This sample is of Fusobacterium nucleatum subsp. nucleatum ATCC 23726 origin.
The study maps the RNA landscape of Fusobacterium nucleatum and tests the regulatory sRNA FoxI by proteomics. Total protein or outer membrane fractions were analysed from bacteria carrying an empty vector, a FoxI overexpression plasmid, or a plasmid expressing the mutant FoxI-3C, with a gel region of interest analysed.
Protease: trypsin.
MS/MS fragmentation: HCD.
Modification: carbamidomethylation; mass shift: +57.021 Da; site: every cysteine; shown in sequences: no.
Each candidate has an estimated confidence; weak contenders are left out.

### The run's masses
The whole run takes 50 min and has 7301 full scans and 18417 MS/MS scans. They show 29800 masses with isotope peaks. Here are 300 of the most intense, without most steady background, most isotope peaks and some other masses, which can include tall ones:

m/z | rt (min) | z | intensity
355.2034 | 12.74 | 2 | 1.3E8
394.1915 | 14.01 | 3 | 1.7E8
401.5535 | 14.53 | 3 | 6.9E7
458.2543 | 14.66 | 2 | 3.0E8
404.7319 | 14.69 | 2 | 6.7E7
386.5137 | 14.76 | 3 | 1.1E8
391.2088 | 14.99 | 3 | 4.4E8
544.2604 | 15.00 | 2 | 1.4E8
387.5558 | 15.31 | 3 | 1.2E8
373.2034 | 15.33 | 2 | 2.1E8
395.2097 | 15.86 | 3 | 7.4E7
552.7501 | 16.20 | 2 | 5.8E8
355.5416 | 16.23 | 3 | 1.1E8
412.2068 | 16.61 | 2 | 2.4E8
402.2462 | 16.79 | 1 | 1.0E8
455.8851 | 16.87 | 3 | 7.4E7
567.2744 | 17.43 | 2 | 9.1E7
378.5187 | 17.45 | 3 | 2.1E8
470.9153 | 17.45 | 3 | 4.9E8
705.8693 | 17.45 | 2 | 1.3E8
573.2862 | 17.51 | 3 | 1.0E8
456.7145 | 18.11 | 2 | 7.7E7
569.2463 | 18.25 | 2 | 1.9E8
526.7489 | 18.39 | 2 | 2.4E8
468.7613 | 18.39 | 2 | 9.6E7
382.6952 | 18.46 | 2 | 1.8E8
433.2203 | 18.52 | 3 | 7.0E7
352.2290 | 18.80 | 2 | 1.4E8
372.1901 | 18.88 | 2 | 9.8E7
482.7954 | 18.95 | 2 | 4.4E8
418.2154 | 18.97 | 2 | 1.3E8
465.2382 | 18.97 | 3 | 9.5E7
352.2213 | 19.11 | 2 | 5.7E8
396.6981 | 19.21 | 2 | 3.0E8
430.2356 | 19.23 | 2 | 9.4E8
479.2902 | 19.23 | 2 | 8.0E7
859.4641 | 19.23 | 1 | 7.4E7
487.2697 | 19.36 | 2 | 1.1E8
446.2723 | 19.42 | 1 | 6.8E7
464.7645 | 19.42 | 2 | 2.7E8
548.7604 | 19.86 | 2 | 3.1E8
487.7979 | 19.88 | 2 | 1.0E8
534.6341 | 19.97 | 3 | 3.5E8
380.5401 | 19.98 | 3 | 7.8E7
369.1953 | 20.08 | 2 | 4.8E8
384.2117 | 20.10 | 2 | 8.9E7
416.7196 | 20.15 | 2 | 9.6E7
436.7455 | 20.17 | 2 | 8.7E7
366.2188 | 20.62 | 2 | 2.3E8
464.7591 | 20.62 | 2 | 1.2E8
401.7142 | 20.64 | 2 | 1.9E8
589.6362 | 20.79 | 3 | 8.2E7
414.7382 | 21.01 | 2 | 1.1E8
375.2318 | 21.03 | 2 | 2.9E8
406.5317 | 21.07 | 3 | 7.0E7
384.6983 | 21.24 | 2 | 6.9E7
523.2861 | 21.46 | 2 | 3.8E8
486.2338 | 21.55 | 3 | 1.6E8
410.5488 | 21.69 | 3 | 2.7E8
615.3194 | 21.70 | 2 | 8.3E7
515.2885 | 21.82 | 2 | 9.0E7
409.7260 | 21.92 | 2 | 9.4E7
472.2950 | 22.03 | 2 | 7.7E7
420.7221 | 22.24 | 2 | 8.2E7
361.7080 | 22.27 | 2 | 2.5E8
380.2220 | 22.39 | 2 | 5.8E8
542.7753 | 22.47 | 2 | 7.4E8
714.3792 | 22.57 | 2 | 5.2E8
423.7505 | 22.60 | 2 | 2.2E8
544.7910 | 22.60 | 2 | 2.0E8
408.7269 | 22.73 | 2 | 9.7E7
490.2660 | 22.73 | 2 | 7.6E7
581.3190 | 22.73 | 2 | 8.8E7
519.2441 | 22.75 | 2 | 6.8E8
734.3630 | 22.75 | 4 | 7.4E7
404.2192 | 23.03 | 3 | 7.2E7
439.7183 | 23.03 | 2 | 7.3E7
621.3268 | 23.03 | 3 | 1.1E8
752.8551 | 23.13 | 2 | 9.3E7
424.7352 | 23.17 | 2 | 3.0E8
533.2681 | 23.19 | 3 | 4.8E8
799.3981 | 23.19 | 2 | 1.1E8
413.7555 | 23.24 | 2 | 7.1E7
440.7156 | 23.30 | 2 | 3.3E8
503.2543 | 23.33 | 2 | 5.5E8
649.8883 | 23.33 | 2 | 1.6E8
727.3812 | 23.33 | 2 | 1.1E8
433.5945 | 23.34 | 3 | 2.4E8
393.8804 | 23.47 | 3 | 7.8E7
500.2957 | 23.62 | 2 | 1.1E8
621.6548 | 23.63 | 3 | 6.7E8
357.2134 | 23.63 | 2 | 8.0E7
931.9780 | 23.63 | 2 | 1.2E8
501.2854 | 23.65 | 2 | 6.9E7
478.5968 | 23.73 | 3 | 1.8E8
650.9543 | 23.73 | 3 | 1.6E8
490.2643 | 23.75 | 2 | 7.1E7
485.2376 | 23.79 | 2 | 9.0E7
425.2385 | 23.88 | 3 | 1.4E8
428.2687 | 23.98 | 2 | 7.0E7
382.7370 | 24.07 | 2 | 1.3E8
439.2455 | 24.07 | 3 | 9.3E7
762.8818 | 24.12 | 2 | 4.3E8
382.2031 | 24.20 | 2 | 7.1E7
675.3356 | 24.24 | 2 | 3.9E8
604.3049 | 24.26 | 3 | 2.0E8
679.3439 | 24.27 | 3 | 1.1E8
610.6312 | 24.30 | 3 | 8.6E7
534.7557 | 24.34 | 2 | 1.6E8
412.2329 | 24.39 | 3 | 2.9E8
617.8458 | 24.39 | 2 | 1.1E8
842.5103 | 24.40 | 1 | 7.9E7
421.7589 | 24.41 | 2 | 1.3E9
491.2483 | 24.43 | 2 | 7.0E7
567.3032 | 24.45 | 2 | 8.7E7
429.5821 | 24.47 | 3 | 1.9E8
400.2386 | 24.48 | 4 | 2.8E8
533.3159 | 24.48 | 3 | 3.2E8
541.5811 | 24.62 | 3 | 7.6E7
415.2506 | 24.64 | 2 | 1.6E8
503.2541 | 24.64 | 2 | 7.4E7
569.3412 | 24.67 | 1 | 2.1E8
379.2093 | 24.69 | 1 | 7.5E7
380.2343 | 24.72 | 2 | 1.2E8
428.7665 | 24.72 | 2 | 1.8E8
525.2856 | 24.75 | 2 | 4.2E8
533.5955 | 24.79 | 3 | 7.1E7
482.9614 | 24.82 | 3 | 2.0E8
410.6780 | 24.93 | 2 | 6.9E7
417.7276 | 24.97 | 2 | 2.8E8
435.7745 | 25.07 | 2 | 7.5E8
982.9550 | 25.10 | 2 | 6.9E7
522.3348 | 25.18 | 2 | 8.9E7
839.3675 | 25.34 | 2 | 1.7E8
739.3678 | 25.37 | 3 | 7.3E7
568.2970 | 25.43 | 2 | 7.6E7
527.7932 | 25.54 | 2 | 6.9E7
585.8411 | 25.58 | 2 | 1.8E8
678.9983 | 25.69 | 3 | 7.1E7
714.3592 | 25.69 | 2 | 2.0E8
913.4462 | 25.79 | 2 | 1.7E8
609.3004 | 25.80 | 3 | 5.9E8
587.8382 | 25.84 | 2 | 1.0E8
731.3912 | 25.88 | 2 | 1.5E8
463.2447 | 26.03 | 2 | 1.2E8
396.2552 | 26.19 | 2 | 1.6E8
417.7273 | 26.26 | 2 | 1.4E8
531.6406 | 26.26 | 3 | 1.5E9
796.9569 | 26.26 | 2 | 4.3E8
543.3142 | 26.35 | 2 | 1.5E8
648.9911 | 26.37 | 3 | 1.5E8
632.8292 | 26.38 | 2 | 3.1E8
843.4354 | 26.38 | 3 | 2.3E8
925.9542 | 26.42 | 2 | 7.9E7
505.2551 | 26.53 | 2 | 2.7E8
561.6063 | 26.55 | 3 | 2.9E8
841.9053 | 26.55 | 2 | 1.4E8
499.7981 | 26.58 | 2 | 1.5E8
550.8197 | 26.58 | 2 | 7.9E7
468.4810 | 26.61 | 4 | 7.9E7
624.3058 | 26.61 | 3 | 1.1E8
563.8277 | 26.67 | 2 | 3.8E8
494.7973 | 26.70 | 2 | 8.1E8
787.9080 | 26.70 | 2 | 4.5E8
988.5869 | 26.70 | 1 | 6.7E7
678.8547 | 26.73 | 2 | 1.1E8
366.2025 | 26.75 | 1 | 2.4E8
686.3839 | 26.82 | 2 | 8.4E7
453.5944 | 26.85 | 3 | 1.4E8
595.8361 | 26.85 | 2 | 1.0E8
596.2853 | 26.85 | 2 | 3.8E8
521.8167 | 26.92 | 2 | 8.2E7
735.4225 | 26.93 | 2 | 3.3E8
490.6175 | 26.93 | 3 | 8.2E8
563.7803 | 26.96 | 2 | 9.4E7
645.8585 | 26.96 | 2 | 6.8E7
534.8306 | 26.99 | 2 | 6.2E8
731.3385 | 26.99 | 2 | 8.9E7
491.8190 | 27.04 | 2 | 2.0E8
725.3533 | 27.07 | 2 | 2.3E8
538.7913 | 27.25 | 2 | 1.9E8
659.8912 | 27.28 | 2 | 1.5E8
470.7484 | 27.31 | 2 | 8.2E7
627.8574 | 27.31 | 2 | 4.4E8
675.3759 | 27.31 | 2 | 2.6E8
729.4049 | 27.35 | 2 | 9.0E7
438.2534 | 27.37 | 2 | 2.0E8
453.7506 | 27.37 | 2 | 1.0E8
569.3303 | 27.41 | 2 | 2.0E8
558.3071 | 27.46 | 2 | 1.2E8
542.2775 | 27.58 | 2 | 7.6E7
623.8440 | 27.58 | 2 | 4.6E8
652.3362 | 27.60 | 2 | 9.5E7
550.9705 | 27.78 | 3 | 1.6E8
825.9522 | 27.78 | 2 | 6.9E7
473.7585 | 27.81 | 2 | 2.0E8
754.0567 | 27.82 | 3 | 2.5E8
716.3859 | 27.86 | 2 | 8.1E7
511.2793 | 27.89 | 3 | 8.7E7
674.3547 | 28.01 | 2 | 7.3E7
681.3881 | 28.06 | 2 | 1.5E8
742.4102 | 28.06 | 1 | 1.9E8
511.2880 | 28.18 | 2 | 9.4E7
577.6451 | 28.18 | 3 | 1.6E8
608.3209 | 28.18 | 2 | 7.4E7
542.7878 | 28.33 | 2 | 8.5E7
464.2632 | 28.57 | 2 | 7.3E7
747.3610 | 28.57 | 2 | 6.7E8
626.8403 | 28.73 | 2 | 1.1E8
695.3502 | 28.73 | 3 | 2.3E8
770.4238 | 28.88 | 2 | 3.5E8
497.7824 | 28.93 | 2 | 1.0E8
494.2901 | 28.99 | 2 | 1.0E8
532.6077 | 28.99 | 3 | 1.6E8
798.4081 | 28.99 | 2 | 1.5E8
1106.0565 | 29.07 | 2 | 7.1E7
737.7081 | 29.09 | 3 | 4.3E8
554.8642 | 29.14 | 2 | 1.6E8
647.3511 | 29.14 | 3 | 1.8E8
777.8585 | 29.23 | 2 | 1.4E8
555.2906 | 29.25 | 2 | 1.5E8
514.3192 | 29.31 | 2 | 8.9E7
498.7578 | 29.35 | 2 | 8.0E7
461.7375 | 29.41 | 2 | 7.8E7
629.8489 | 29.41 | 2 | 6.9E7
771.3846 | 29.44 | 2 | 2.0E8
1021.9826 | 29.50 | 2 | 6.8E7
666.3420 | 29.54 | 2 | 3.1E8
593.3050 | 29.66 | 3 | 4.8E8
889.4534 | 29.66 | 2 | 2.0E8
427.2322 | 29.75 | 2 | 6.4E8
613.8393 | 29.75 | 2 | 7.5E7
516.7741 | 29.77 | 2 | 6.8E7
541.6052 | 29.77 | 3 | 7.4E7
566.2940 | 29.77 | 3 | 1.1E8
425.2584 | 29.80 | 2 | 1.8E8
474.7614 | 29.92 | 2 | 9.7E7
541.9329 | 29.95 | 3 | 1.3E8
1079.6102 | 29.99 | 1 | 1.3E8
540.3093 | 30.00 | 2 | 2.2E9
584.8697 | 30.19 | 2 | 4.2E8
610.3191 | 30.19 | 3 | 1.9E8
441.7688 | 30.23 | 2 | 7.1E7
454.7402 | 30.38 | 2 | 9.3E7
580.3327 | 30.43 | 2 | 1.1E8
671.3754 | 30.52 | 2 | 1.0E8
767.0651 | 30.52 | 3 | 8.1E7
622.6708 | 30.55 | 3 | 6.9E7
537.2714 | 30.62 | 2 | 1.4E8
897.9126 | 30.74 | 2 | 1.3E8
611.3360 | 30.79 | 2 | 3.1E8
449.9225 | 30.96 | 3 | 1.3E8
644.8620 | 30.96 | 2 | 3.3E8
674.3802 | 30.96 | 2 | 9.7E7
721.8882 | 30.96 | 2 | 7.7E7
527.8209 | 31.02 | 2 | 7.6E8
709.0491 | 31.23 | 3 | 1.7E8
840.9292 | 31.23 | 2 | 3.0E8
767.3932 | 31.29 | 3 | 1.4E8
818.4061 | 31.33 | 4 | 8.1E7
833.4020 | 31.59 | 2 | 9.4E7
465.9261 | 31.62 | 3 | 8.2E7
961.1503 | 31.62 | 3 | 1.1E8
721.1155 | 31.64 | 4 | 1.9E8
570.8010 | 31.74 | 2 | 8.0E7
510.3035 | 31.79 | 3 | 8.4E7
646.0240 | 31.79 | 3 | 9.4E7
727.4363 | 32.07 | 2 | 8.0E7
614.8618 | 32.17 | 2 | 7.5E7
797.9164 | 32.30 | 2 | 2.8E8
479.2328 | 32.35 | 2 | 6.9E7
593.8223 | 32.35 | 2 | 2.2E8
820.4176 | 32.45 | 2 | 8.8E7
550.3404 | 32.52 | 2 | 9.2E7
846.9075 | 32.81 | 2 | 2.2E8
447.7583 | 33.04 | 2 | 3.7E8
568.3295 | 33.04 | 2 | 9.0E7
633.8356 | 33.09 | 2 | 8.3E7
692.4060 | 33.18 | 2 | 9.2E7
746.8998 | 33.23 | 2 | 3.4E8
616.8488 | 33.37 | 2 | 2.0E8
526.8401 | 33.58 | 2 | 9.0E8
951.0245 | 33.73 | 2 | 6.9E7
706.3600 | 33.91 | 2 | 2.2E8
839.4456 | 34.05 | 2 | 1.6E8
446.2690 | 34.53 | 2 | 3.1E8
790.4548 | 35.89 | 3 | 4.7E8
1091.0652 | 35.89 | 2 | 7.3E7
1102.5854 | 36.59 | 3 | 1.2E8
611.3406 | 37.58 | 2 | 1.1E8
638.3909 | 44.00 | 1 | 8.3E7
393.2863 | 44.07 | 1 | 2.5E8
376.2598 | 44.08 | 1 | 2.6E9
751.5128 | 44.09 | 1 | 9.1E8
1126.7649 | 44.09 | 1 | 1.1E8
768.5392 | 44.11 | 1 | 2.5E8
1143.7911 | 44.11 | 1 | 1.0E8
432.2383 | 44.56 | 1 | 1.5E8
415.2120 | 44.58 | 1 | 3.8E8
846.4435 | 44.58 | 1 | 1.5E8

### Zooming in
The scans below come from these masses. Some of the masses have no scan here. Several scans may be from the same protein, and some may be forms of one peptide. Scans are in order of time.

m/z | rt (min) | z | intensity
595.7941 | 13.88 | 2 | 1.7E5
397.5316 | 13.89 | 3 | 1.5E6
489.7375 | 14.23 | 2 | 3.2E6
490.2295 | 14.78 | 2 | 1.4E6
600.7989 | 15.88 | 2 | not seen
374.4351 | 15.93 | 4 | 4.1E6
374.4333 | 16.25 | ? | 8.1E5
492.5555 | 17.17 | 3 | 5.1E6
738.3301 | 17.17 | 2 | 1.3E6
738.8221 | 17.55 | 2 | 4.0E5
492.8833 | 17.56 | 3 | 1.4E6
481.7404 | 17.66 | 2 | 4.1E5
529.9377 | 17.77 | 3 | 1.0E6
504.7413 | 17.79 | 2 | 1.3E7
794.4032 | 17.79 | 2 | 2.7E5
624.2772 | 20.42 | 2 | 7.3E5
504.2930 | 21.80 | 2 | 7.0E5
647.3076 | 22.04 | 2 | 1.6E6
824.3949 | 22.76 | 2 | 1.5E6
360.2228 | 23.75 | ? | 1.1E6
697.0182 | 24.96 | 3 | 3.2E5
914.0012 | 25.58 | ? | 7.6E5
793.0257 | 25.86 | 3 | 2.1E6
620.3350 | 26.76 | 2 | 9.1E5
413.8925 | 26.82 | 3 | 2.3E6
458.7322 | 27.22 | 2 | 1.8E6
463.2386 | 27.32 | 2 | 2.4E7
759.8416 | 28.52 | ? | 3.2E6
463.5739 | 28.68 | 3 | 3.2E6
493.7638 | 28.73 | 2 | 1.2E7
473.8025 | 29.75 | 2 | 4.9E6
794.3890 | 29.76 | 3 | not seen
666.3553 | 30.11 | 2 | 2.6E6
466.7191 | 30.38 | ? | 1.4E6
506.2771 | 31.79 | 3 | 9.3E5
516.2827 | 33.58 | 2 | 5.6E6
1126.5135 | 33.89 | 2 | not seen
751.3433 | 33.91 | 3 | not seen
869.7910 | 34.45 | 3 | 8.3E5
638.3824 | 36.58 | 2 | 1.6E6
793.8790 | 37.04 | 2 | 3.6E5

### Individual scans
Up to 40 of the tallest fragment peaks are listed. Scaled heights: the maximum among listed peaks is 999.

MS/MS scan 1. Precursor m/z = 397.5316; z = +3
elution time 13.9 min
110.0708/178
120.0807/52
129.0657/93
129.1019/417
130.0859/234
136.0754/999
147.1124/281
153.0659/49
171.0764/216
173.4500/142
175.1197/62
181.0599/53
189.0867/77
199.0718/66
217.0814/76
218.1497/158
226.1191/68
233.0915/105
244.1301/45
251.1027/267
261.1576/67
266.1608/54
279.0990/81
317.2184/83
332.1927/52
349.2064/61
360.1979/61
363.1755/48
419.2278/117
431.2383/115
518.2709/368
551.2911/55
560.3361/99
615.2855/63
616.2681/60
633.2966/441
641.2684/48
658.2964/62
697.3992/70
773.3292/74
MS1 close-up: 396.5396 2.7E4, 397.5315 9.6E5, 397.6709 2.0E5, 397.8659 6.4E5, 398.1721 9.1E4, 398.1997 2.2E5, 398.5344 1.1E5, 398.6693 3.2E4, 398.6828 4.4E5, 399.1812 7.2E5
Assignments:
147.1124 y1
218.1497 y2
317.2184 y3
560.3361 y5
697.3992 y6
349.2064 y6++
217.0814 b2
129.1019 y1-H2O
130.0859 y1-NH3
199.0718 b2-H2O
189.0867 a2
244.1301 int KD
251.1027 int DY-CO
266.1608 int HK
279.0990 int DY
110.0708 imm(H)
136.0754 imm(Y)
Potential peptides:
1. TDYNHKDVAK, 0.99

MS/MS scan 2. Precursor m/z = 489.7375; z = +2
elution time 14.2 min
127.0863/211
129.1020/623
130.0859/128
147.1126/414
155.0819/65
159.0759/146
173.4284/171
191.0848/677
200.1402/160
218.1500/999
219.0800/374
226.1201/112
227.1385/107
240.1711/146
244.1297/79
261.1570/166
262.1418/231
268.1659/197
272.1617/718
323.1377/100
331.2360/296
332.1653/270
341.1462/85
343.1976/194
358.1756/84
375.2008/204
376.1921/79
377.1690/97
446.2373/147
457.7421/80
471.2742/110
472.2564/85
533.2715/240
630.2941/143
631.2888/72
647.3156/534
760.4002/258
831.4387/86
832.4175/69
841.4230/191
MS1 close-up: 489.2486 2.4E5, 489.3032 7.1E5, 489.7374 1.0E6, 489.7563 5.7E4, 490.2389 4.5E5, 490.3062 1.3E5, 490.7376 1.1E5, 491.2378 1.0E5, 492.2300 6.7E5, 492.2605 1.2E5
Assignments:
147.1126 y1
261.1570 y2
375.2008 y3
446.2373 y4
533.2715 y5
647.3156 y6
760.4002 y7
831.4387 y8
219.0800 b2
332.1653 b3
129.1020 y1-H2O
130.0859 y1-NH3
244.1297 y2-NH3
358.1756 y3-NH3
630.2941 y6-NH3
155.0819 b2-CH4SO
268.1659 b3-CH4SO
191.0848 a2
457.7421 p-CH4SO++
159.0759 int SA
Potential peptides:
1. M(ox)AINSANNK, 0.99

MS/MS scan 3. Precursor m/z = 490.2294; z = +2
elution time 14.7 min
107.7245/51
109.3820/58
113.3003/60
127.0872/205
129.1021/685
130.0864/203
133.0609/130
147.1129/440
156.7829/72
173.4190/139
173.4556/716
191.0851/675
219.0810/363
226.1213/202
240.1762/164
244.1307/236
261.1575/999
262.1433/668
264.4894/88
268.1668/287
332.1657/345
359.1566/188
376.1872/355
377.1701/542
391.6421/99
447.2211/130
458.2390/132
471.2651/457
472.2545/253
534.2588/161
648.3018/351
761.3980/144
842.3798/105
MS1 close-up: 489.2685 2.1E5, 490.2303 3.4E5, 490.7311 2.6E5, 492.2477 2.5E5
Relative to scan 2, this peptide measures about 0.98 Da heavier. Shared peaks include scan 2's b2, b3, y1 and y2. Shifted by that mass: that scan's y3 to 376.1872, y4 to 447.2211, y5 to 534.2588, y6 to 648.3018, y7 to 761.3980.
Assignments:
147.1129 y1
261.1575 y2
376.1872 y3
447.2211 y4
534.2588 y5
648.3018 y6
761.3980 y7
219.0810 b2
332.1657 b3
129.1021 y1-H2O
130.0864 y1-NH3
244.1307 y2-NH3
359.1566 y3-NH3
268.1668 b3-CH4SO
191.0851 a2
Potential peptides:
1. M(ox)AINSAN(deam)NK, 0.80
2. M(ox)AINSANN(deam)K, 0.15
The doubt is over which residue is modified.

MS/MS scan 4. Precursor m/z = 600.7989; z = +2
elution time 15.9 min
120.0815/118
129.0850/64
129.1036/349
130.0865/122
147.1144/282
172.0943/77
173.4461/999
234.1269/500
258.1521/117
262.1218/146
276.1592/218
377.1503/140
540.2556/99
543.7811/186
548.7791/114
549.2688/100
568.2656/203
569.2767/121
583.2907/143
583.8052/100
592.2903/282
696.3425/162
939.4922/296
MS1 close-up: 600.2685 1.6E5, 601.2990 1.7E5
Assignments:
147.1144 y1
276.1592 y2
568.2656 y4
939.4922 y7
543.7811 y8++
262.1218 b2
377.1503 b3
129.1036 y1-H2O
130.0865 y1-NH3
258.1521 y2-H2O
234.1269 a2
592.2903 p-NH3++
120.0815 imm(F)
Potential peptides:
1. NFDKKYEEK, 0.99

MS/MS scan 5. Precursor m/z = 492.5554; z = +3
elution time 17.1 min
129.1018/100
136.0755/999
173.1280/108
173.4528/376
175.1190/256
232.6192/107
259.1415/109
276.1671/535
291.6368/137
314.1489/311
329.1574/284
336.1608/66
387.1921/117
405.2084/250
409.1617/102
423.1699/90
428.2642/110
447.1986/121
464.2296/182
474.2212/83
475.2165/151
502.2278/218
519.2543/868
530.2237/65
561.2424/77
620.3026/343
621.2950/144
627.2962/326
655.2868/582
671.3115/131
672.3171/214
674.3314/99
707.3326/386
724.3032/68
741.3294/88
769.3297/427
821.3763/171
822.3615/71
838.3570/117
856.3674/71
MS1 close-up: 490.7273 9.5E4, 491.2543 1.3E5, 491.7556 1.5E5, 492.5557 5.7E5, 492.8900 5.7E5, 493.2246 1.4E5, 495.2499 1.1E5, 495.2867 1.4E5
Assignments:
175.1190 y1
276.1671 y2
405.2084 y3
519.2543 y4
620.3026 y5
707.3326 y6
821.3763 y7
329.1574 b3
655.2868 b5
769.3297 b6
856.3674 b7
259.1415 y2-NH3
502.2278 y4-NH3
838.3570 b7-H2O
741.3294 a6
136.0755 imm(Y)
Potential peptides:
1. GRDYYNSTNETR, 0.99

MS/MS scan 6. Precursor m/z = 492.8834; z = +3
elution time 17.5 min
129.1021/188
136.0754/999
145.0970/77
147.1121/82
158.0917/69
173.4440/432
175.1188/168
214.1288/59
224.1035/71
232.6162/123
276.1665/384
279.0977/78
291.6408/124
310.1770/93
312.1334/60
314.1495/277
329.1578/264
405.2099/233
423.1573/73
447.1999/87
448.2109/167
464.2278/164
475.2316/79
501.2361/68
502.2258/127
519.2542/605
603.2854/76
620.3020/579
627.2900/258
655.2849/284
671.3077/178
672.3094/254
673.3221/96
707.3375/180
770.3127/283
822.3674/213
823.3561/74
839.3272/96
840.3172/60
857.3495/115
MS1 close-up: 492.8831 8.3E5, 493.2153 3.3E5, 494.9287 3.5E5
Compared with scan 5, the neutral mass is about 0.98 Da heavier. The peaks in common include that scan's b3, b5, y1, y2, y3, y4, y5 and y6. Moved by the same mass: that scan's b6 to 770.3127, b7 to 857.3495, y7 to 822.3674.
Assignments:
175.1188 y1
276.1665 y2
405.2099 y3
519.2542 y4
620.3020 y5
707.3375 y6
822.3674 y7
214.1288 b2
329.1578 b3
655.2849 b5
770.3127 b6
857.3495 b7
158.0917 y1-NH3
501.2361 y4-H2O
502.2258 y4-NH3
312.1334 b3-NH3
839.3272 b7-H2O
840.3172 b7-NH3
627.2900 a5
279.0977 int DY
136.0754 imm(Y)
Potential peptides:
1. GRDYYN(deam)STNETR, 0.99

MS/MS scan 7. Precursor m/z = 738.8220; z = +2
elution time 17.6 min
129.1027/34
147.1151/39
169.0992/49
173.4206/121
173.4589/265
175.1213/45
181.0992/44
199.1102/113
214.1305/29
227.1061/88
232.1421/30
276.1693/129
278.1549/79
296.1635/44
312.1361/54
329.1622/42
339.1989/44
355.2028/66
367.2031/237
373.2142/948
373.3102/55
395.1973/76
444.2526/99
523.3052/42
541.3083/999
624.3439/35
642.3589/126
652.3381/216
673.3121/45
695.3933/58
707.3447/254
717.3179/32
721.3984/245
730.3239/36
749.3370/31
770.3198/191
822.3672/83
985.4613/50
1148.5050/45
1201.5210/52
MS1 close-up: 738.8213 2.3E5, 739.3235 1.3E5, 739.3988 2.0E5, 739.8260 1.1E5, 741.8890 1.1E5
Same neutral mass as scan 6, in a different charge state and at about the same time. The peaks in common include that scan's b2, b3, b6, y1, y2, y6 and y7.
Assignments:
175.1213 y1
276.1693 y2
707.3447 y6
822.3672 y7
1148.5050 y9
214.1305 b2
329.1622 b3
770.3198 b6
312.1361 b3-NH3
730.3239 p-NH3++
Potential peptides:
1. GRDYYN(deam)STNETR, 0.99

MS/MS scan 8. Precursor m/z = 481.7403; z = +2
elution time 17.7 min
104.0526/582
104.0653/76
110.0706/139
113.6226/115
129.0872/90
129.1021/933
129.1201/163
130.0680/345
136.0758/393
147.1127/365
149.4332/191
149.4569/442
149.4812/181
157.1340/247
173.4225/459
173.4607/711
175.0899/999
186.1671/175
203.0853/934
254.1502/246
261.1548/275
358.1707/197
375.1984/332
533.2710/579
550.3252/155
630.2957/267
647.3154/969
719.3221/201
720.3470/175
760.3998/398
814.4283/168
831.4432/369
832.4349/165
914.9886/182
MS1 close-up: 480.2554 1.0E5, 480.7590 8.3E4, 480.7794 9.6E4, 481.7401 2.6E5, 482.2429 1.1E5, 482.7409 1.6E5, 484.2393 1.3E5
Compared with scan 2, this peptide measures about 15.99 Da lighter. Shared peaks include scan 2's y1, y2, y3, y5, y6, y7 and y8. Moved by the same mass: that scan's b2 to 203.0853.
Assignments:
147.1127 y1
261.1548 y2
375.1984 y3
533.2710 y5
647.3154 y6
760.3998 y7
831.4432 y8
203.0853 b2
129.1021 y1-H2O
358.1707 y3-NH3
630.2957 y6-NH3
175.0899 a2
104.0526 imm(M)
Potential peptides:
1. MAINSANNK, 0.99

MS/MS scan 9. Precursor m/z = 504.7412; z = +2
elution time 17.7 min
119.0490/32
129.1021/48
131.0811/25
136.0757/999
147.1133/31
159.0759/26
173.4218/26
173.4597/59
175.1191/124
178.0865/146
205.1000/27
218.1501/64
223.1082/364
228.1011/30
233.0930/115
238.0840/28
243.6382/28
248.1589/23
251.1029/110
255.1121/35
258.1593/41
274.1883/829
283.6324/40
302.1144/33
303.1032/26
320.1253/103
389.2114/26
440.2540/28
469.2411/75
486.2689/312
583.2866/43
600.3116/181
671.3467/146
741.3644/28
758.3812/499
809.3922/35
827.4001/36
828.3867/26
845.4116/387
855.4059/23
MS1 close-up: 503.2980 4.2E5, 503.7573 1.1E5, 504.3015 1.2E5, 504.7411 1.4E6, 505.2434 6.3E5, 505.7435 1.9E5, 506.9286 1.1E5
Assignments:
175.1191 y1
274.1883 y2
389.2114 y3
486.2689 y4
243.6382 y4++
600.3116 y5
671.3467 y6
758.3812 y7
845.4116 y8
251.1029 b2
469.2411 y4-NH3
583.2866 y5-NH3
827.4001 y8-H2O
828.3867 y8-NH3
233.0930 b2-H2O
320.1253 b3-H2O
223.1082 a2
131.0811 int SA-CO
159.0759 int SA
136.0757 imm(Y)
Potential peptides:
1. YSSANPDVR, 0.99

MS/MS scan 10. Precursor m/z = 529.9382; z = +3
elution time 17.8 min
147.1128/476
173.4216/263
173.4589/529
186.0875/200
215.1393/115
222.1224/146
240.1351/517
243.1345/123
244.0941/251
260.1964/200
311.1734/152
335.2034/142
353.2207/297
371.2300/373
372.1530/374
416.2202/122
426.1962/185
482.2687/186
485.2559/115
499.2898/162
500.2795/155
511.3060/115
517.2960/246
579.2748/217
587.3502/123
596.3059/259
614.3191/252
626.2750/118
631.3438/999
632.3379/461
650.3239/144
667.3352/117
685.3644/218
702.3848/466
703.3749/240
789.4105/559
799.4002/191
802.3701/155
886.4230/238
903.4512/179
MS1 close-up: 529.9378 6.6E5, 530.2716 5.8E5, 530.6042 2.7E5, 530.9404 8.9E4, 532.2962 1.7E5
Assignments:
147.1128 y1
260.1964 y2
517.2960 y4
631.3438 y5
702.3848 y6
789.4105 y7
903.4512 y8
371.2300 b3
500.2795 b4
614.3191 b5
685.3644 b6
799.4002 b7
886.4230 b8
499.2898 y4-H2O
240.1351 b2-H2O
353.2207 b3-H2O
482.2687 b4-H2O
596.3059 b5-H2O
667.3352 b6-H2O
186.0875 int NA
215.1393 int IE-CO
243.1345 int IE
244.0941 int EN
372.1530 int NEQ
Potential peptides:
1. EKIENANSANEQIK, 0.99

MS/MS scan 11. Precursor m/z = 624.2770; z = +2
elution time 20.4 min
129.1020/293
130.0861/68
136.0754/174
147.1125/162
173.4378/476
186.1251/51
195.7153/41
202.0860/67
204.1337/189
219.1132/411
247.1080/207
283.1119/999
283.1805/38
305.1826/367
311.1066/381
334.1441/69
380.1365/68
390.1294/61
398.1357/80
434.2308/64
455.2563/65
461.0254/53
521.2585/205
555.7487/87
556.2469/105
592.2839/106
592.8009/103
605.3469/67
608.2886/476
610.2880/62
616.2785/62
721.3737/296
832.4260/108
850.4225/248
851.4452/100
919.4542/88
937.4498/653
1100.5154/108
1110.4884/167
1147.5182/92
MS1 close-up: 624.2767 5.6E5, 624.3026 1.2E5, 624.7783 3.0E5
Assignments:
147.1125 y1
204.1337 y2
305.1826 y3
434.2308 y4
521.2585 y5
608.2886 y6
721.3737 y7
850.4225 y8
937.4498 y9
1100.5154 y10
311.1066 b2
398.1357 b3
129.1020 y1-H2O
130.0861 y1-NH3
186.1251 y2-H2O
247.1080 b2-CH4SO
283.1119 a2
136.0754 imm(Y)
Potential peptides:
1. M(ox)YSELSSETGK, 0.99

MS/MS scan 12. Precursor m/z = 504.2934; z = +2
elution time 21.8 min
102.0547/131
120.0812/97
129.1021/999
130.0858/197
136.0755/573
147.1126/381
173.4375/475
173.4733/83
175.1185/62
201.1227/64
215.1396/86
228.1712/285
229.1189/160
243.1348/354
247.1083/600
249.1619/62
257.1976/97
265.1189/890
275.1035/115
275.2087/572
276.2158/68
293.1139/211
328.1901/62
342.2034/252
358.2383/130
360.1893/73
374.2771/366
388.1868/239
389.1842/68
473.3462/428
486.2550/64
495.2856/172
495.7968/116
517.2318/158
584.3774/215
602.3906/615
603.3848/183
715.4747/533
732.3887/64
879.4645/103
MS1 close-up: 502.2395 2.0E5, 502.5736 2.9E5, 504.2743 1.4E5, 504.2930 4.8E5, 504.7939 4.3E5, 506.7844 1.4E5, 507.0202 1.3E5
Assignments:
147.1126 y1
275.2087 y2
374.2771 y3
473.3462 y4
602.3906 y5
715.4747 y6
358.2383 y6++
293.1139 b2
129.1021 y1-H2O
130.0858 y1-NH3
257.1976 y2-H2O
584.3774 y5-H2O
275.1035 b2-H2O
388.1868 b3-H2O
517.2318 b4-H2O
102.0547 a1
265.1189 a2
495.2856 p-H2O++
201.1227 int EV-CO
215.1396 int LE-CO
228.1712 int VK
229.1189 int EV
243.1348 int LE
328.1901 int EVV
342.2034 int LEV
136.0755 imm(Y)
Potential peptides:
1. EYLEVVKK, 0.99

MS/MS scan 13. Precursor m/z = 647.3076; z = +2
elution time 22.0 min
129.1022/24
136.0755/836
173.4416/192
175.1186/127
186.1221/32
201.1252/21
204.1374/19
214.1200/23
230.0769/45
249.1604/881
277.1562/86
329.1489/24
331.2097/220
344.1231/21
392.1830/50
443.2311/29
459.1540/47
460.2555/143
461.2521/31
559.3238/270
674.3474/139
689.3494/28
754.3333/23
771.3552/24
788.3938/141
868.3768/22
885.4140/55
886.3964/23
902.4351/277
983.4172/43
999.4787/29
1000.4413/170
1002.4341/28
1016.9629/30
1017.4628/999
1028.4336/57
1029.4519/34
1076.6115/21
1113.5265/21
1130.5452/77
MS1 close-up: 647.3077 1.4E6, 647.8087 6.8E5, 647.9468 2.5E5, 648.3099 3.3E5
Assignments:
175.1186 y1
331.2097 y3
460.2555 y4
559.3238 y5
674.3474 y6
788.3938 y7
902.4351 y8
1017.4628 y9
1130.5452 y10
277.1562 b2
392.1830 b3
443.2311 y4-NH3
771.3552 y7-NH3
885.4140 y8-NH3
1000.4413 y9-NH3
1113.5265 y10-NH3
249.1604 a2
230.0769 int DN
329.1489 int NDV
344.1231 int DNN
136.0755 imm(Y)
Potential peptides:
1. YIDNNDVEGVR, 0.99

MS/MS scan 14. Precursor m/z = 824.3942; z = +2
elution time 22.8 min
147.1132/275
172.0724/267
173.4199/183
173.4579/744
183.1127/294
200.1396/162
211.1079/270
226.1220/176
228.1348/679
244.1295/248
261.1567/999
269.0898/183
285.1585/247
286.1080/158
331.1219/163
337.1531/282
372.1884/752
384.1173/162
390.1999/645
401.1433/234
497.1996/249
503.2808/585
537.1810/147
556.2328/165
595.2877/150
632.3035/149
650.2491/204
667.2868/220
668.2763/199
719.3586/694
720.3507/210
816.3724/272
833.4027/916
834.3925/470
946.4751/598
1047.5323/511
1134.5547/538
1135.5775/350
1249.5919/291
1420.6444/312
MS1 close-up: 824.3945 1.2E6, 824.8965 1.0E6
Assignments:
147.1132 y1
261.1567 y2
390.1999 y3
503.2808 y4
719.3586 y6
833.4027 y7
1047.5323 y9
1134.5547 y10
1249.5919 y11
1420.6444 y13
228.1348 b2
285.1585 b3
244.1295 y2-NH3
372.1884 y3-H2O
816.3724 y7-NH3
211.1079 b2-NH3
497.1996 b5-NH3
200.1396 a2
172.0724 int NG
401.1433 int NGND
Potential peptides:
1. INGNDSTLNSEIENK, 0.99

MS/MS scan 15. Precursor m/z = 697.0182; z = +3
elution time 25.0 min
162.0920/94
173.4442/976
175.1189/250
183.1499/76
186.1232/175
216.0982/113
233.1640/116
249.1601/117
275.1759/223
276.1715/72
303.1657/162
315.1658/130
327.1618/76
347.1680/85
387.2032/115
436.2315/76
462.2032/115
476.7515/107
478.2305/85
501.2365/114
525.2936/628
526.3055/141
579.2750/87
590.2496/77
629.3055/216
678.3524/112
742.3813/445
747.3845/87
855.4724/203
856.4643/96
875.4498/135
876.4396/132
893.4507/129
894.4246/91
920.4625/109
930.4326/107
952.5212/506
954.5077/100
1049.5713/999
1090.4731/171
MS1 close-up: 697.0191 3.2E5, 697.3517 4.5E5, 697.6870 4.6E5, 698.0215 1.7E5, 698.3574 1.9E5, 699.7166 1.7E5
Assignments:
175.1189 y1
387.2032 y3
501.2365 y4
629.3055 y5
742.3813 y6
855.4724 y7
952.5212 y8
1049.5713 y9
525.2936 y9++
186.1232 b2
315.1658 b3
478.2305 b4
579.2750 b5
678.3524 b6
893.4507 b8
747.3845 y13-NH3++
216.0982 int SQ
462.2032 int VSQM(ox)
Potential peptides:
1. GKEYTVSQM(ox)PPLLQNPDR, 0.99

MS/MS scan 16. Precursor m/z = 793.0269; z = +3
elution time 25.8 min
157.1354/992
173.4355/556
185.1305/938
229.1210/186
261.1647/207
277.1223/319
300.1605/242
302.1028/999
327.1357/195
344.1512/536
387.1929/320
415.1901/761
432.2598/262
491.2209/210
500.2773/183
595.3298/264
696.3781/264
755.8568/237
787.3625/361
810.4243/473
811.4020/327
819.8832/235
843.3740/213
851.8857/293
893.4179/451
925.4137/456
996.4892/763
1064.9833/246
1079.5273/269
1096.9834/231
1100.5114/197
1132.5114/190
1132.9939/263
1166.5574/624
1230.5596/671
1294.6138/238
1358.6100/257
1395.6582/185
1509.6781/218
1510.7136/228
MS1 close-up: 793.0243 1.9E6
Assignments:
432.2598 y3
595.3298 y4
696.3781 y5
810.4243 y6
996.4892 y8
1230.5596 y10
1358.6100 y11
787.3625 y13++
851.8857 y14++
925.4137 y15++
1096.9834 y18++
1132.5114 y19++
185.1305 b2
300.1605 b3
415.1901 b4
1079.5273 y9-CH4SO
1166.5574 y10-CH4SO
1294.6138 y11-CH4SO
819.8832 y14-CH4SO++
843.3740 y14-NH3++
893.4179 y15-CH4SO++
1064.9833 y18-CH4SO++
1100.5114 y19-CH4SO++
157.1354 a2
387.1929 a4
229.1210 int DL
261.1647 int LF
277.1223 int FE
302.1028 int ADD
344.1512 int DDL
491.2209 int DDLF
Potential peptides:
1. IADDLFENTQSM(ox)GENTYREK, 0.99

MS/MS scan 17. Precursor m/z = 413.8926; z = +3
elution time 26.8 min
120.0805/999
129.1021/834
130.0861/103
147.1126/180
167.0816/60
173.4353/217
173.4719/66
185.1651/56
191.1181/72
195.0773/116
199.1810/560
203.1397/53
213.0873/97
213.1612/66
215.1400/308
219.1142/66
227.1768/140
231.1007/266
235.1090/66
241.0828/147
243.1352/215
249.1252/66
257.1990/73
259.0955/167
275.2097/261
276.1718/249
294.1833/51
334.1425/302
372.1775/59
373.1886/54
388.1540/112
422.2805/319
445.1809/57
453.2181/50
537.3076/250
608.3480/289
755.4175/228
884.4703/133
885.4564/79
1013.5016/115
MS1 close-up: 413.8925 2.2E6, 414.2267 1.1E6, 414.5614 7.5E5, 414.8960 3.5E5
Assignments:
147.1126 y1
275.2097 y2
422.2805 y3
537.3076 y4
608.3480 y5
755.4175 y6
884.4703 y7
1013.5016 y8
227.1768 b2
129.1021 y1-H2O
130.0861 y1-NH3
257.1990 y2-H2O
199.1810 a2
191.1181 int FA-CO
215.1400 int IE-CO
219.1142 int FA
231.1007 int EE-CO
241.0828 int EE-H2O
243.1352 int IE
259.0955 int EE
276.1718 int FK
334.1425 int FAD
372.1775 int IEE
120.0805 imm(F)
Potential peptides:
1. IIEEFADFKK, 0.99

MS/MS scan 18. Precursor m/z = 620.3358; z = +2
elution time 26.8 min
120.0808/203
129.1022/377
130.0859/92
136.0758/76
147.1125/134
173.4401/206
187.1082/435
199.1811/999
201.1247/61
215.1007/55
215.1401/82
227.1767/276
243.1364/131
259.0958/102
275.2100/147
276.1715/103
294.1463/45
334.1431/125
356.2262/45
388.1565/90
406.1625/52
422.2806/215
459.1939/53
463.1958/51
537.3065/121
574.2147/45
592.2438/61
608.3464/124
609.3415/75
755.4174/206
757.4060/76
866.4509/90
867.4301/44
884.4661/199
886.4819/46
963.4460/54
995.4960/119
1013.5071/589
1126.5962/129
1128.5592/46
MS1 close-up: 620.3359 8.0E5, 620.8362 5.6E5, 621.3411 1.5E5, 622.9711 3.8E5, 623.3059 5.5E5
Same neutral mass as scan 17, at another charge and at about the same time. Shared peaks include scan 17's y1, y2, y3, y4, y5, y6, y7 and y8.
Assignments:
147.1125 y1
275.2100 y2
422.2806 y3
537.3065 y4
608.3464 y5
755.4174 y6
884.4661 y7
1013.5071 y8
1126.5962 y9
227.1767 b2
356.2262 b3
129.1022 y1-H2O
130.0859 y1-NH3
866.4509 y7-H2O
867.4301 y7-NH3
995.4960 y8-H2O
199.1811 a2
215.1401 int IE-CO
243.1364 int IE
259.0958 int EE
276.1715 int FK
334.1431 int FAD
388.1565 int EEF-H2O
406.1625 int EEF
120.0808 imm(F)
Potential peptides:
1. IIEEFADFKK, 0.99

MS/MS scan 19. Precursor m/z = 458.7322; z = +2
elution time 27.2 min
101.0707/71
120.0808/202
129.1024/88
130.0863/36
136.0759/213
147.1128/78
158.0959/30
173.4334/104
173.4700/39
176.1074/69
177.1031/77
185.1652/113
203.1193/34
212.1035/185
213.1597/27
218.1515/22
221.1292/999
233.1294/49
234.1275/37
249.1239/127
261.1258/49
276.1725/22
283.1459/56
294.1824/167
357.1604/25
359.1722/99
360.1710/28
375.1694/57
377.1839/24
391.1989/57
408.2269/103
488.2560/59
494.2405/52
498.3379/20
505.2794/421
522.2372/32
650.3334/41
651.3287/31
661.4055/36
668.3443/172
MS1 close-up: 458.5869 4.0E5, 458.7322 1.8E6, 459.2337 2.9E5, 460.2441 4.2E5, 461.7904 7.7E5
Assignments:
147.1128 y1
294.1824 y2
408.2269 y3
505.2794 y4
668.3443 y5
249.1239 b2
129.1024 y1-H2O
130.0863 y1-NH3
276.1725 y2-H2O
391.1989 y3-NH3
488.2560 y4-NH3
221.1292 a2
212.1035 int PN
233.1294 int YP-CO
261.1258 int YP
359.1722 int PNF
375.1694 int YPN
522.2372 int FYPN
120.0808 imm(F)
136.0759 imm(Y)
Potential peptides:
1. TFYPNFK, 0.99

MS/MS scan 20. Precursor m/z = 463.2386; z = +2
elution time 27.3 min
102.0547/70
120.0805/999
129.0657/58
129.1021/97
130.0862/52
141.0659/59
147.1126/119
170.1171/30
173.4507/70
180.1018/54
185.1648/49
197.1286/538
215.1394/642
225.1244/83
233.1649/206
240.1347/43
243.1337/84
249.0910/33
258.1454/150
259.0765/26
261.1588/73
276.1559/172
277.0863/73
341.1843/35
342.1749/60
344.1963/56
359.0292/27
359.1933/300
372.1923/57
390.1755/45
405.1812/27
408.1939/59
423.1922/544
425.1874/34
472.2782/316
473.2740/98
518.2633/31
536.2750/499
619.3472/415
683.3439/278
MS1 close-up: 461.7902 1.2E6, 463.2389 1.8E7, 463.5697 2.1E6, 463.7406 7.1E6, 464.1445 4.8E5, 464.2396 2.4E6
Assignments:
147.1126 y1
276.1559 y2
423.1922 y3
536.2750 y4
683.3439 y5
342.1749 y5++
243.1337 b2
129.1021 y1-H2O
130.0862 y1-NH3
258.1454 y2-H2O
359.1933 y3-CH4SO
405.1812 y3-H2O
472.2782 y4-CH4SO
518.2633 y4-H2O
619.3472 y5-CH4SO
225.1244 b2-H2O
372.1923 b3-H2O
102.0547 a1
215.1394 a2
233.1649 int LF-CO
249.0910 int M(ox)E-CO
259.0765 int M(ox)E-H2O
261.1588 int LF
277.0863 int M(ox)E
408.1939 int FLM(ox)
120.0805 imm(F)
Potential peptides:
1. ELFLM(ox)EK, 0.99

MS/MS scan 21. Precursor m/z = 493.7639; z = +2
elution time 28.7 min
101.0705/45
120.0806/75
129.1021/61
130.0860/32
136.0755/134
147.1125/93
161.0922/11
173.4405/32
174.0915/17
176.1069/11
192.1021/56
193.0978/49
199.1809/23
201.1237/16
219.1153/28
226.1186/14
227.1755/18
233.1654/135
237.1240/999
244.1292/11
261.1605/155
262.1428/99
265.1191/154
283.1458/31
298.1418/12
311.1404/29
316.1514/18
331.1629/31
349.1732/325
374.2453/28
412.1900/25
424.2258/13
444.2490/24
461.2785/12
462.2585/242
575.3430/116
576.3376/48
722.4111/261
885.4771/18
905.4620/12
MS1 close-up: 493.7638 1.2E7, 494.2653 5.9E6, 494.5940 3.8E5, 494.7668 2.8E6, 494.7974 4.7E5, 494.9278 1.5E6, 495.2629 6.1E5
Assignments:
147.1125 y1
262.1428 y2
349.1732 y3
462.2585 y4
575.3430 y5
722.4111 y6
885.4771 y7
265.1191 b2
412.1900 b3
129.1021 y1-H2O
130.0860 y1-NH3
244.1292 y2-H2O
331.1629 y3-H2O
444.2490 y4-H2O
237.1240 a2
199.1809 int II-CO
201.1237 int IS
227.1755 int II
233.1654 int FI-CO
261.1605 int FI
283.1458 int YF-CO
298.1418 int ISD-H2O
311.1404 int YF
316.1514 int ISD
374.2453 int FII
424.2258 int YFI
461.2785 int FIIS
120.0806 imm(F)
136.0755 imm(Y)
Potential peptides:
1. TYFIISDK, 0.99

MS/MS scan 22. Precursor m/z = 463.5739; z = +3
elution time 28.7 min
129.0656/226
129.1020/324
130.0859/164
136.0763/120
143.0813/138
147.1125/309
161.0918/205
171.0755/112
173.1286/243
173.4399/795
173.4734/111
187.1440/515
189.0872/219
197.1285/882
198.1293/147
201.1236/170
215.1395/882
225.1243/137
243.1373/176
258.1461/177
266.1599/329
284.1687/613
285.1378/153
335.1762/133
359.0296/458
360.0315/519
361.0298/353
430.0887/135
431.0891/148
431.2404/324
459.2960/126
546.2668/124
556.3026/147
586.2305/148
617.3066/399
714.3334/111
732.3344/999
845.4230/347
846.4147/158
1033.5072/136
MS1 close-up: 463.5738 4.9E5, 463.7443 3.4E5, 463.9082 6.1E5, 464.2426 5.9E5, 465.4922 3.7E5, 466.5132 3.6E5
Assignments:
147.1125 y1
284.1687 y2
431.2404 y3
546.2668 y4
617.3066 y5
732.3344 y6
845.4230 y7
1033.5072 y9
243.1373 b2
129.1020 y1-H2O
130.0859 y1-NH3
266.1599 y2-H2O
714.3334 y6-H2O
225.1243 b2-H2O
215.1395 a2
Potential peptides:
1. EILSTIDADFHK, 0.99

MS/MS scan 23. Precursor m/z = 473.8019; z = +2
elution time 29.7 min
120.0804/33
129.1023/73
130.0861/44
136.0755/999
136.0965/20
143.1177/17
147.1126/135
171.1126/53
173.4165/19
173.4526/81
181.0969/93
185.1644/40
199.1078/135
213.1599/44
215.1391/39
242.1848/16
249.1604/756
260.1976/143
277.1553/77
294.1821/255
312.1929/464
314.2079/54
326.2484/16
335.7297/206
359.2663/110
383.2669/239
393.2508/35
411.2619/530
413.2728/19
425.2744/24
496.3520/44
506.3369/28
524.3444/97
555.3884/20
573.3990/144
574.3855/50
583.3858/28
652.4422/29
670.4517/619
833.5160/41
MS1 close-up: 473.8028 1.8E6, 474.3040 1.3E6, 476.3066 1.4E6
Assignments:
147.1126 y1
260.1976 y2
359.2663 y3
573.3990 y5
670.4517 y6
335.7297 y6++
833.5160 y7
277.1553 b2
129.1023 y1-H2O
130.0861 y1-NH3
242.1848 y2-H2O
555.3884 y5-H2O
652.4422 y6-H2O
249.1604 a2
171.1126 int PT-CO
181.0969 int PT-H2O
185.1644 int LV-CO
199.1078 int PT
213.1599 int LV
215.1391 int TL
294.1821 int PTL-H2O
312.1929 int PTL
314.2079 int TLV
411.2619 int PTLV
524.3444 int PTLVI
136.0755 imm(Y)
Potential peptides:
1. IYPTLVIK, 0.95

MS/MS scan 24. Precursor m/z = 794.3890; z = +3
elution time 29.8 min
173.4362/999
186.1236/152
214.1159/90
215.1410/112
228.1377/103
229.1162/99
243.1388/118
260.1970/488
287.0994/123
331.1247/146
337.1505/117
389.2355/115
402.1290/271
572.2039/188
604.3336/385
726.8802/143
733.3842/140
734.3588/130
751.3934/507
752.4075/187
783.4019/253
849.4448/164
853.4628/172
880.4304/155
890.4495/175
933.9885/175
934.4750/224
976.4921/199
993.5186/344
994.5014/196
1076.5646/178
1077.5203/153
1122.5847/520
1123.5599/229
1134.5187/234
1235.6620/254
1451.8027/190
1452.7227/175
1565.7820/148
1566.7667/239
Assignments:
260.1970 y2
389.2355 y3
604.3336 y5
751.3934 y6
993.5186 y8
1122.5847 y9
1235.6620 y10
1565.7820 y13
783.4019 y13++
890.4495 y15++
933.9885 y16++
1134.5187 y20++
229.1162 b2
733.3842 y6-H2O
734.3588 y6-NH3
976.4921 y8-NH3
215.1410 int TL
287.0994 int N(deam)GN
331.1247 int NSE
Potential peptides:
1. IN(deam)GNDSTLNSEIENKFSQEIK, 0.60
2. INGN(deam)DSTLNSEIENKFSQEIK, 0.25

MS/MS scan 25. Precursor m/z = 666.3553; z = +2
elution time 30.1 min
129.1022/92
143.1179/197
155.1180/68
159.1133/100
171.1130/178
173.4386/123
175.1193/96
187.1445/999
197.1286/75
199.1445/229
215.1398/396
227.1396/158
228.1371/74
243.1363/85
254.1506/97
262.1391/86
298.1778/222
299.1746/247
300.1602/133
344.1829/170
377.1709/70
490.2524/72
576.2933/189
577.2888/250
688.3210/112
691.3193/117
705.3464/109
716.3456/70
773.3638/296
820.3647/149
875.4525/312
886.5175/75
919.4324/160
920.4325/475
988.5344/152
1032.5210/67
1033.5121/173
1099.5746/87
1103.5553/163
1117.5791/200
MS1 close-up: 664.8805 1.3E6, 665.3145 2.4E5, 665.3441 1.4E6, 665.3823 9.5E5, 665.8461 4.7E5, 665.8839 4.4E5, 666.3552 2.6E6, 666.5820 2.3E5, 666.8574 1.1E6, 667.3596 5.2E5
Assignments:
262.1391 y2
377.1709 y3
490.2524 y4
577.2888 y5
705.3464 y6
875.4525 y8
988.5344 y9
1117.5791 y10
215.1398 b2
344.1829 b3
129.1022 y1-H2O
688.3210 y6-NH3
1099.5746 y10-H2O
197.1286 b2-H2O
187.1445 a2
243.1363 int IE
Potential peptides:
1. TIELGIQSLDDK, 0.99
Likely interfering peptide: AVQIFGGYGYTR (2+, m/z 666.34): b2 171.1130, y1 175.1193, b3 299.1746, y7 773.3638, y8 920.4325, y9 1033.5121

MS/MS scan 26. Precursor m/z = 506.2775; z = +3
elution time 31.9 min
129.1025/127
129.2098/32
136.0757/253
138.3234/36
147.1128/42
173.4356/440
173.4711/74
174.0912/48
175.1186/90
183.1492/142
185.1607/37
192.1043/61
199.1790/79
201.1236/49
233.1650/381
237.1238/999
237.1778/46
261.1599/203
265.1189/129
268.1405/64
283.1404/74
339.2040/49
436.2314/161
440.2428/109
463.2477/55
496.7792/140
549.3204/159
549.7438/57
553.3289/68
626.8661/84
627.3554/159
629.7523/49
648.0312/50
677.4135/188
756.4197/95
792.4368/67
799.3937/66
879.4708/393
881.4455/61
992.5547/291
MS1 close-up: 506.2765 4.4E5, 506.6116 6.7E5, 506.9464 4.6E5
Compared with scan 21, the neutral mass is about 530.30 Da heavier. Shared peaks include that scan's b2. Shifted by that mass: scan 21's y1 to 677.4135 (y5 here), y2 to 792.4368 (y6 here), y3 to 879.4708 (y7 here), y4 to 992.5547 (y8 here).
Assignments:
175.1186 y1
436.2314 y3
549.3204 y4
677.4135 y5
339.2040 y5++
792.4368 y6
879.4708 y7
440.2428 y7++
992.5547 y8
496.7792 y8++
553.3289 y9++
626.8661 y10++
265.1189 b2
237.1238 a2
201.1236 int IS
233.1650 int FI-CO
261.1599 int FI
136.0757 imm(Y)
Potential peptides:
1. TYFIISDKIFNR, 0.99

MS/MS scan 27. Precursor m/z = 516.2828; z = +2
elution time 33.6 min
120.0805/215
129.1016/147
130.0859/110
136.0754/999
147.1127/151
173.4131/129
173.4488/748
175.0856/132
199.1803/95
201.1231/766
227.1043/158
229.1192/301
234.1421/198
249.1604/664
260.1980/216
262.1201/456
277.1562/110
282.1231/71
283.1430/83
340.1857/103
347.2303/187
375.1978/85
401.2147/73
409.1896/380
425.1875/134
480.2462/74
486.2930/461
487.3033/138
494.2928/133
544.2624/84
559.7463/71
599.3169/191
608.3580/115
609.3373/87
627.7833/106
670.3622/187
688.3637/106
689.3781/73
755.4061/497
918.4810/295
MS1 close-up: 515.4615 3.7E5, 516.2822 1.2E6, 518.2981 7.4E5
Assignments:
147.1127 y1
234.1421 y2
347.2303 y3
494.2928 y4
755.4061 y6
918.4810 y7
277.1562 b2
129.1016 y1-H2O
130.0859 y1-NH3
249.1604 a2
409.1896 int FNF
120.0805 imm(F)
136.0754 imm(Y)
Potential peptides:
1. IYFNFLSK, 0.95

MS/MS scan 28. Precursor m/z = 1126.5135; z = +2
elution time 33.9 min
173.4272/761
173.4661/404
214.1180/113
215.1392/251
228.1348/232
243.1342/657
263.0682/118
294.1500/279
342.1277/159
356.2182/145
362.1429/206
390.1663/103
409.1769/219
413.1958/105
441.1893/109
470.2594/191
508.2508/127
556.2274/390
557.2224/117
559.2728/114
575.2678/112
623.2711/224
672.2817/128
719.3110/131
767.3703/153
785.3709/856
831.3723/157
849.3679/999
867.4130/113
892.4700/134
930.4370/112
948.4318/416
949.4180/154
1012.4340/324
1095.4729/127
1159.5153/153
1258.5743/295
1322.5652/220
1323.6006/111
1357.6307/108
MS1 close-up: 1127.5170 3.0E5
Assignments:
294.1500 y2
409.1769 y3
508.2508 y4
623.2711 y5
849.3679 y7
1012.4340 y8
1159.5153 y9
1322.5652 y10
243.1342 b2
356.2182 b3
470.2594 b4
559.2728 y5-CH4SO
785.3709 y7-CH4SO
948.4318 y8-CH4SO
1258.5743 y10-CH4SO
1357.6307 y11-CH4SO
215.1392 a2
342.1277 int PED
390.1663 int YPE
556.2274 int PEDVD
Potential peptides:
1. LEINVDM(ox)VYFYPEDVDM(ox)K, 0.99

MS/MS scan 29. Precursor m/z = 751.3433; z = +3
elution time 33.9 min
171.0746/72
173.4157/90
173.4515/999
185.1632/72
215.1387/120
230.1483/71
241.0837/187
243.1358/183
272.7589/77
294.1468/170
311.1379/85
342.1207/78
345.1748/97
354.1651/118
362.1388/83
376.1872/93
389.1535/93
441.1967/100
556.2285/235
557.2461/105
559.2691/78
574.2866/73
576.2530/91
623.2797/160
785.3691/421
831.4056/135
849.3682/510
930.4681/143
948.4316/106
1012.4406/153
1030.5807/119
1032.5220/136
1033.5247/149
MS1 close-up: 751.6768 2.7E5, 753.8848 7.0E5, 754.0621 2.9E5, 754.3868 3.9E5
Same neutral mass as scan 28, at another charge and at about the same time. Shared peaks include scan 28's b2, y2, y5, y7 and y8.
Assignments:
294.1468 y2
623.2797 y5
849.3682 y7
1012.4406 y8
243.1358 b2
831.4056 b7
930.4681 b8
785.3691 y7-CH4SO
215.1387 a2
362.1388 int VDM(ox)
556.2285 int PEDVD
557.2461 int M(ox)VYF
Potential peptides:
1. LEINVDM(ox)VYFYPEDVDM(ox)K, 0.90

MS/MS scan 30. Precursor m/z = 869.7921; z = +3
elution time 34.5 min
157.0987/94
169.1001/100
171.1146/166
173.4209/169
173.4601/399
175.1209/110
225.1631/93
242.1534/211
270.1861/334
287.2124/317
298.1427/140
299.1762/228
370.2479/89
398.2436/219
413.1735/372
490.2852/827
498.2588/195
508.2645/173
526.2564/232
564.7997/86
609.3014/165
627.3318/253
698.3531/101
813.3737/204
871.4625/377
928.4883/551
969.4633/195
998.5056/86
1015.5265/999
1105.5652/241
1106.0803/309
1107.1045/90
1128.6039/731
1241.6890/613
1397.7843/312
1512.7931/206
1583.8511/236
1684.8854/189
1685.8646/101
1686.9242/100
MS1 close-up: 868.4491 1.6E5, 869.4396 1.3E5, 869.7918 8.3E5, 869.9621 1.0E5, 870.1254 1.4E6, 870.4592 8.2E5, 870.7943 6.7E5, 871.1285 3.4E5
Assignments:
175.1209 y1
490.2852 y4
627.3318 y5
871.4625 y7
928.4883 y8
1015.5265 y9
508.2645 y9++
1128.6039 y10
564.7997 y10++
1241.6890 y11
1397.7843 y13
1512.7931 y14
1583.8511 y15
1684.8854 y16
1105.5652 y21++
157.0987 b2
270.1861 b3
398.2436 b4
998.5056 y9-NH3
370.2479 a4
169.1001 int PA
171.1146 int GL
242.1534 int LQ
298.1427 int PAE
299.1762 int GLQ
413.1735 int PAED
526.2564 int PAEDL
Potential peptides:
1. VGLQPAEDLTADGVIISGPFHPAFR, 0.99

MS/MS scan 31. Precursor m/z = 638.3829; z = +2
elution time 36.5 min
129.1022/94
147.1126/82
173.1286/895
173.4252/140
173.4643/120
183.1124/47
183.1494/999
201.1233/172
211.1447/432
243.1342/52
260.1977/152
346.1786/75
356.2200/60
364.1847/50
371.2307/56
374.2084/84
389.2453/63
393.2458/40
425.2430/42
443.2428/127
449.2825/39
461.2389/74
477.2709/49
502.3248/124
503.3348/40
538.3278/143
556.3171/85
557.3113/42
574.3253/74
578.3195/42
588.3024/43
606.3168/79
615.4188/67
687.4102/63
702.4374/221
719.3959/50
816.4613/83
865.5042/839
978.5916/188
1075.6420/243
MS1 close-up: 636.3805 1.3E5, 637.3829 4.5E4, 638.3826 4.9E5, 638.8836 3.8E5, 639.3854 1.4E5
Assignments:
147.1126 y1
260.1977 y2
389.2453 y3
502.3248 y4
615.4188 y5
702.4374 y6
865.5042 y7
978.5916 y8
1075.6420 y9
538.3278 y9++
201.1233 b2
574.3253 b5
129.1022 y1-H2O
371.2307 y3-H2O
183.1124 b2-H2O
393.2458 b4-H2O
556.3171 b5-H2O
173.1286 a2
183.1494 int PI-CO
211.1447 int PI
243.1342 int LE
346.1786 int IYS-H2O
356.2200 int LLE
364.1847 int IYS
374.2084 int PIY
461.2389 int PIYS
477.2709 int IYSL
687.4102 int PIYSLL
Potential peptides:
1. TVPIYSLLELK, 0.99

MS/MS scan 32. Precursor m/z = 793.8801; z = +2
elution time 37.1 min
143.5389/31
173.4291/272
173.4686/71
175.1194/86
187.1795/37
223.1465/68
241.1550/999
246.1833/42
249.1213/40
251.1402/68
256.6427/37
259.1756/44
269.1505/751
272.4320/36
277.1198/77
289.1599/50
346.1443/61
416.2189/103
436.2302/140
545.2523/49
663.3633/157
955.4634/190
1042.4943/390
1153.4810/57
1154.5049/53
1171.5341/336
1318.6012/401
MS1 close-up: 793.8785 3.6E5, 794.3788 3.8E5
Assignments:
175.1194 y1
289.1599 y2
436.2302 y3
663.3633 y5
955.4634 y7
1042.4943 y8
1171.5341 y9
1318.6012 y10
269.1505 b2
416.2189 b3
545.2523 b4
1154.5049 y9-NH3
251.1402 b2-H2O
241.1550 a2
249.1213 int FE-CO
277.1198 int FE
Potential peptides:
1. (+26)-ELFESYENIFNR, 0.85

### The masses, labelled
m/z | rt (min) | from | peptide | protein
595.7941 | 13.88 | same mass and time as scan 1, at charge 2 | TDYNHKDVAK | Oligoendopeptidase, M3 family (D5RCF2)
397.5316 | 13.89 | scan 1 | TDYNHKDVAK | Oligoendopeptidase, M3 family (D5RCF2)
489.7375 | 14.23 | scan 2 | M(ox)AINSANNK | Uncharacterized protein (D5RF13)
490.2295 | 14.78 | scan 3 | M(ox)AINSAN(deam)NK (site uncertain) | Uncharacterized protein (D5RF13)
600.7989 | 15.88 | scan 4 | NFDKKYEEK | Uncharacterized protein (D5RF13)
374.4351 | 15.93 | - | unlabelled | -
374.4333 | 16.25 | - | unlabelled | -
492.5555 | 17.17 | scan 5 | GRDYYNSTNETR | Uncharacterized protein (D5RF13)
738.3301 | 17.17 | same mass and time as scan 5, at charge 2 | GRDYYNSTNETR | Uncharacterized protein (D5RF13)
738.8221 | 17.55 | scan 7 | GRDYYN(deam)STNETR | Uncharacterized protein (D5RF13)
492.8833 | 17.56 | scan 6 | GRDYYN(deam)STNETR | Uncharacterized protein (D5RF13)
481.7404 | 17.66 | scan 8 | MAINSANNK | Uncharacterized protein (D5RF13)
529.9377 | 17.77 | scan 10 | EKIENANSANEQIK | Oligoendopeptidase, M3 family (D5RCF2)
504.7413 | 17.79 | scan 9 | YSSANPDVR | Uncharacterized protein (D5RF13)
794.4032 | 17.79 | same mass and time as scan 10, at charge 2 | EKIENANSANEQIK | Oligoendopeptidase, M3 family (D5RCF2)
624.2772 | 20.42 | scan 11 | M(ox)YSELSSETGK | Oligoendopeptidase, M3 family (D5RCF2)
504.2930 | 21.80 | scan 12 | EYLEVVKK | Radical SAM domain protein (D5RC72)
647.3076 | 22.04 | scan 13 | YIDNNDVEGVR | Radical SAM domain protein (D5RC72)
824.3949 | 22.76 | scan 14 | INGNDSTLNSEIENK | Uncharacterized protein (D5RF13)
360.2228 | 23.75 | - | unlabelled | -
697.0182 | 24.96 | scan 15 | GKEYTVSQM(ox)PPLLQNPDR | Oligoendopeptidase, M3 family (D5RCF2)
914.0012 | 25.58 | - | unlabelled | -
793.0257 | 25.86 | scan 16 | IADDLFENTQSM(ox)GENTYREK | Uncharacterized protein (D5RF13)
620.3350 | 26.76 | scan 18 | IIEEFADFKK | Oligoendopeptidase, M3 family (D5RCF2)
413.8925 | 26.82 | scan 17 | IIEEFADFKK | Oligoendopeptidase, M3 family (D5RCF2)
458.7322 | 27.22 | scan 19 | TFYPNFK | Radical SAM domain protein (D5RC72)
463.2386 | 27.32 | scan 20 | ELFLM(ox)EK | Uncharacterized protein (D5RF13)
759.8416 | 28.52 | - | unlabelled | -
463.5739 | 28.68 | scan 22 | EILSTIDADFHK | Uncharacterized protein (D5RF13)
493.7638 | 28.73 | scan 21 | TYFIISDK | Uncharacterized protein (D5RF13)
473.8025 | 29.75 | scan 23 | IYPTLVIK | Radical SAM domain protein (D5RC72)
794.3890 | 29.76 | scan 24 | IN(deam)GNDSTLNSEIENKFSQEIK (uncertain) | Uncharacterized protein (D5RF13)
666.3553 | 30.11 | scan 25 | TIELGIQSLDDK | Radical SAM domain protein (D5RC72)
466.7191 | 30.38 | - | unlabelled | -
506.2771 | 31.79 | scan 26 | TYFIISDKIFNR | Uncharacterized protein (D5RF13)
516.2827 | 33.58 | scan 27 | IYFNFLSK | Radical SAM domain protein (D5RC72)
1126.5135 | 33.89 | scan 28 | LEINVDM(ox)VYFYPEDVDM(ox)K | Uncharacterized protein (D5RF13)
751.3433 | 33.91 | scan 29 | LEINVDM(ox)VYFYPEDVDM(ox)K | Uncharacterized protein (D5RF13)
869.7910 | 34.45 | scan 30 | VGLQPAEDLTADGVIISGPFHPAFR | Radical SAM domain protein (D5RC72)
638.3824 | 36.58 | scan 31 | TVPIYSLLELK | Radical SAM domain protein (D5RC72)
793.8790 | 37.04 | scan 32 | (+26)-ELFESYENIFNR | Uncharacterized protein (D5RF13)

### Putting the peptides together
- Scans 1, 10, 11, 15, 17 and 18: 5 peptides of Oligoendopeptidase, M3 family (HMPREF0397_0887, D5RCF2). These scans cover residues 25-48, 153-170, 225-234 and 293-303 of its 559 residues.
- Scans 2, 3, 4, 5, 6, 7, 8, 9, 14, 16, 20, 21, 22, 24, 26, 28, 29 and 32: 13 peptides of Uncharacterized protein (HMPREF0397_1798, D5RF13). These scans cover residues 42-50, 75-105, 135-154, 194-214, 220-246, 304-312, 315-326 and 351-362 of its 364 residues.
- Scans 12, 13, 19, 23, 25, 27, 30 and 31: 8 peptides of Radical SAM domain protein (HMPREF0397_0807, D5RC72). These scans cover residues 75-93, 116-127, 188-195, 220-230, 237-261, 268-275 and 305-311 of its 348 residues.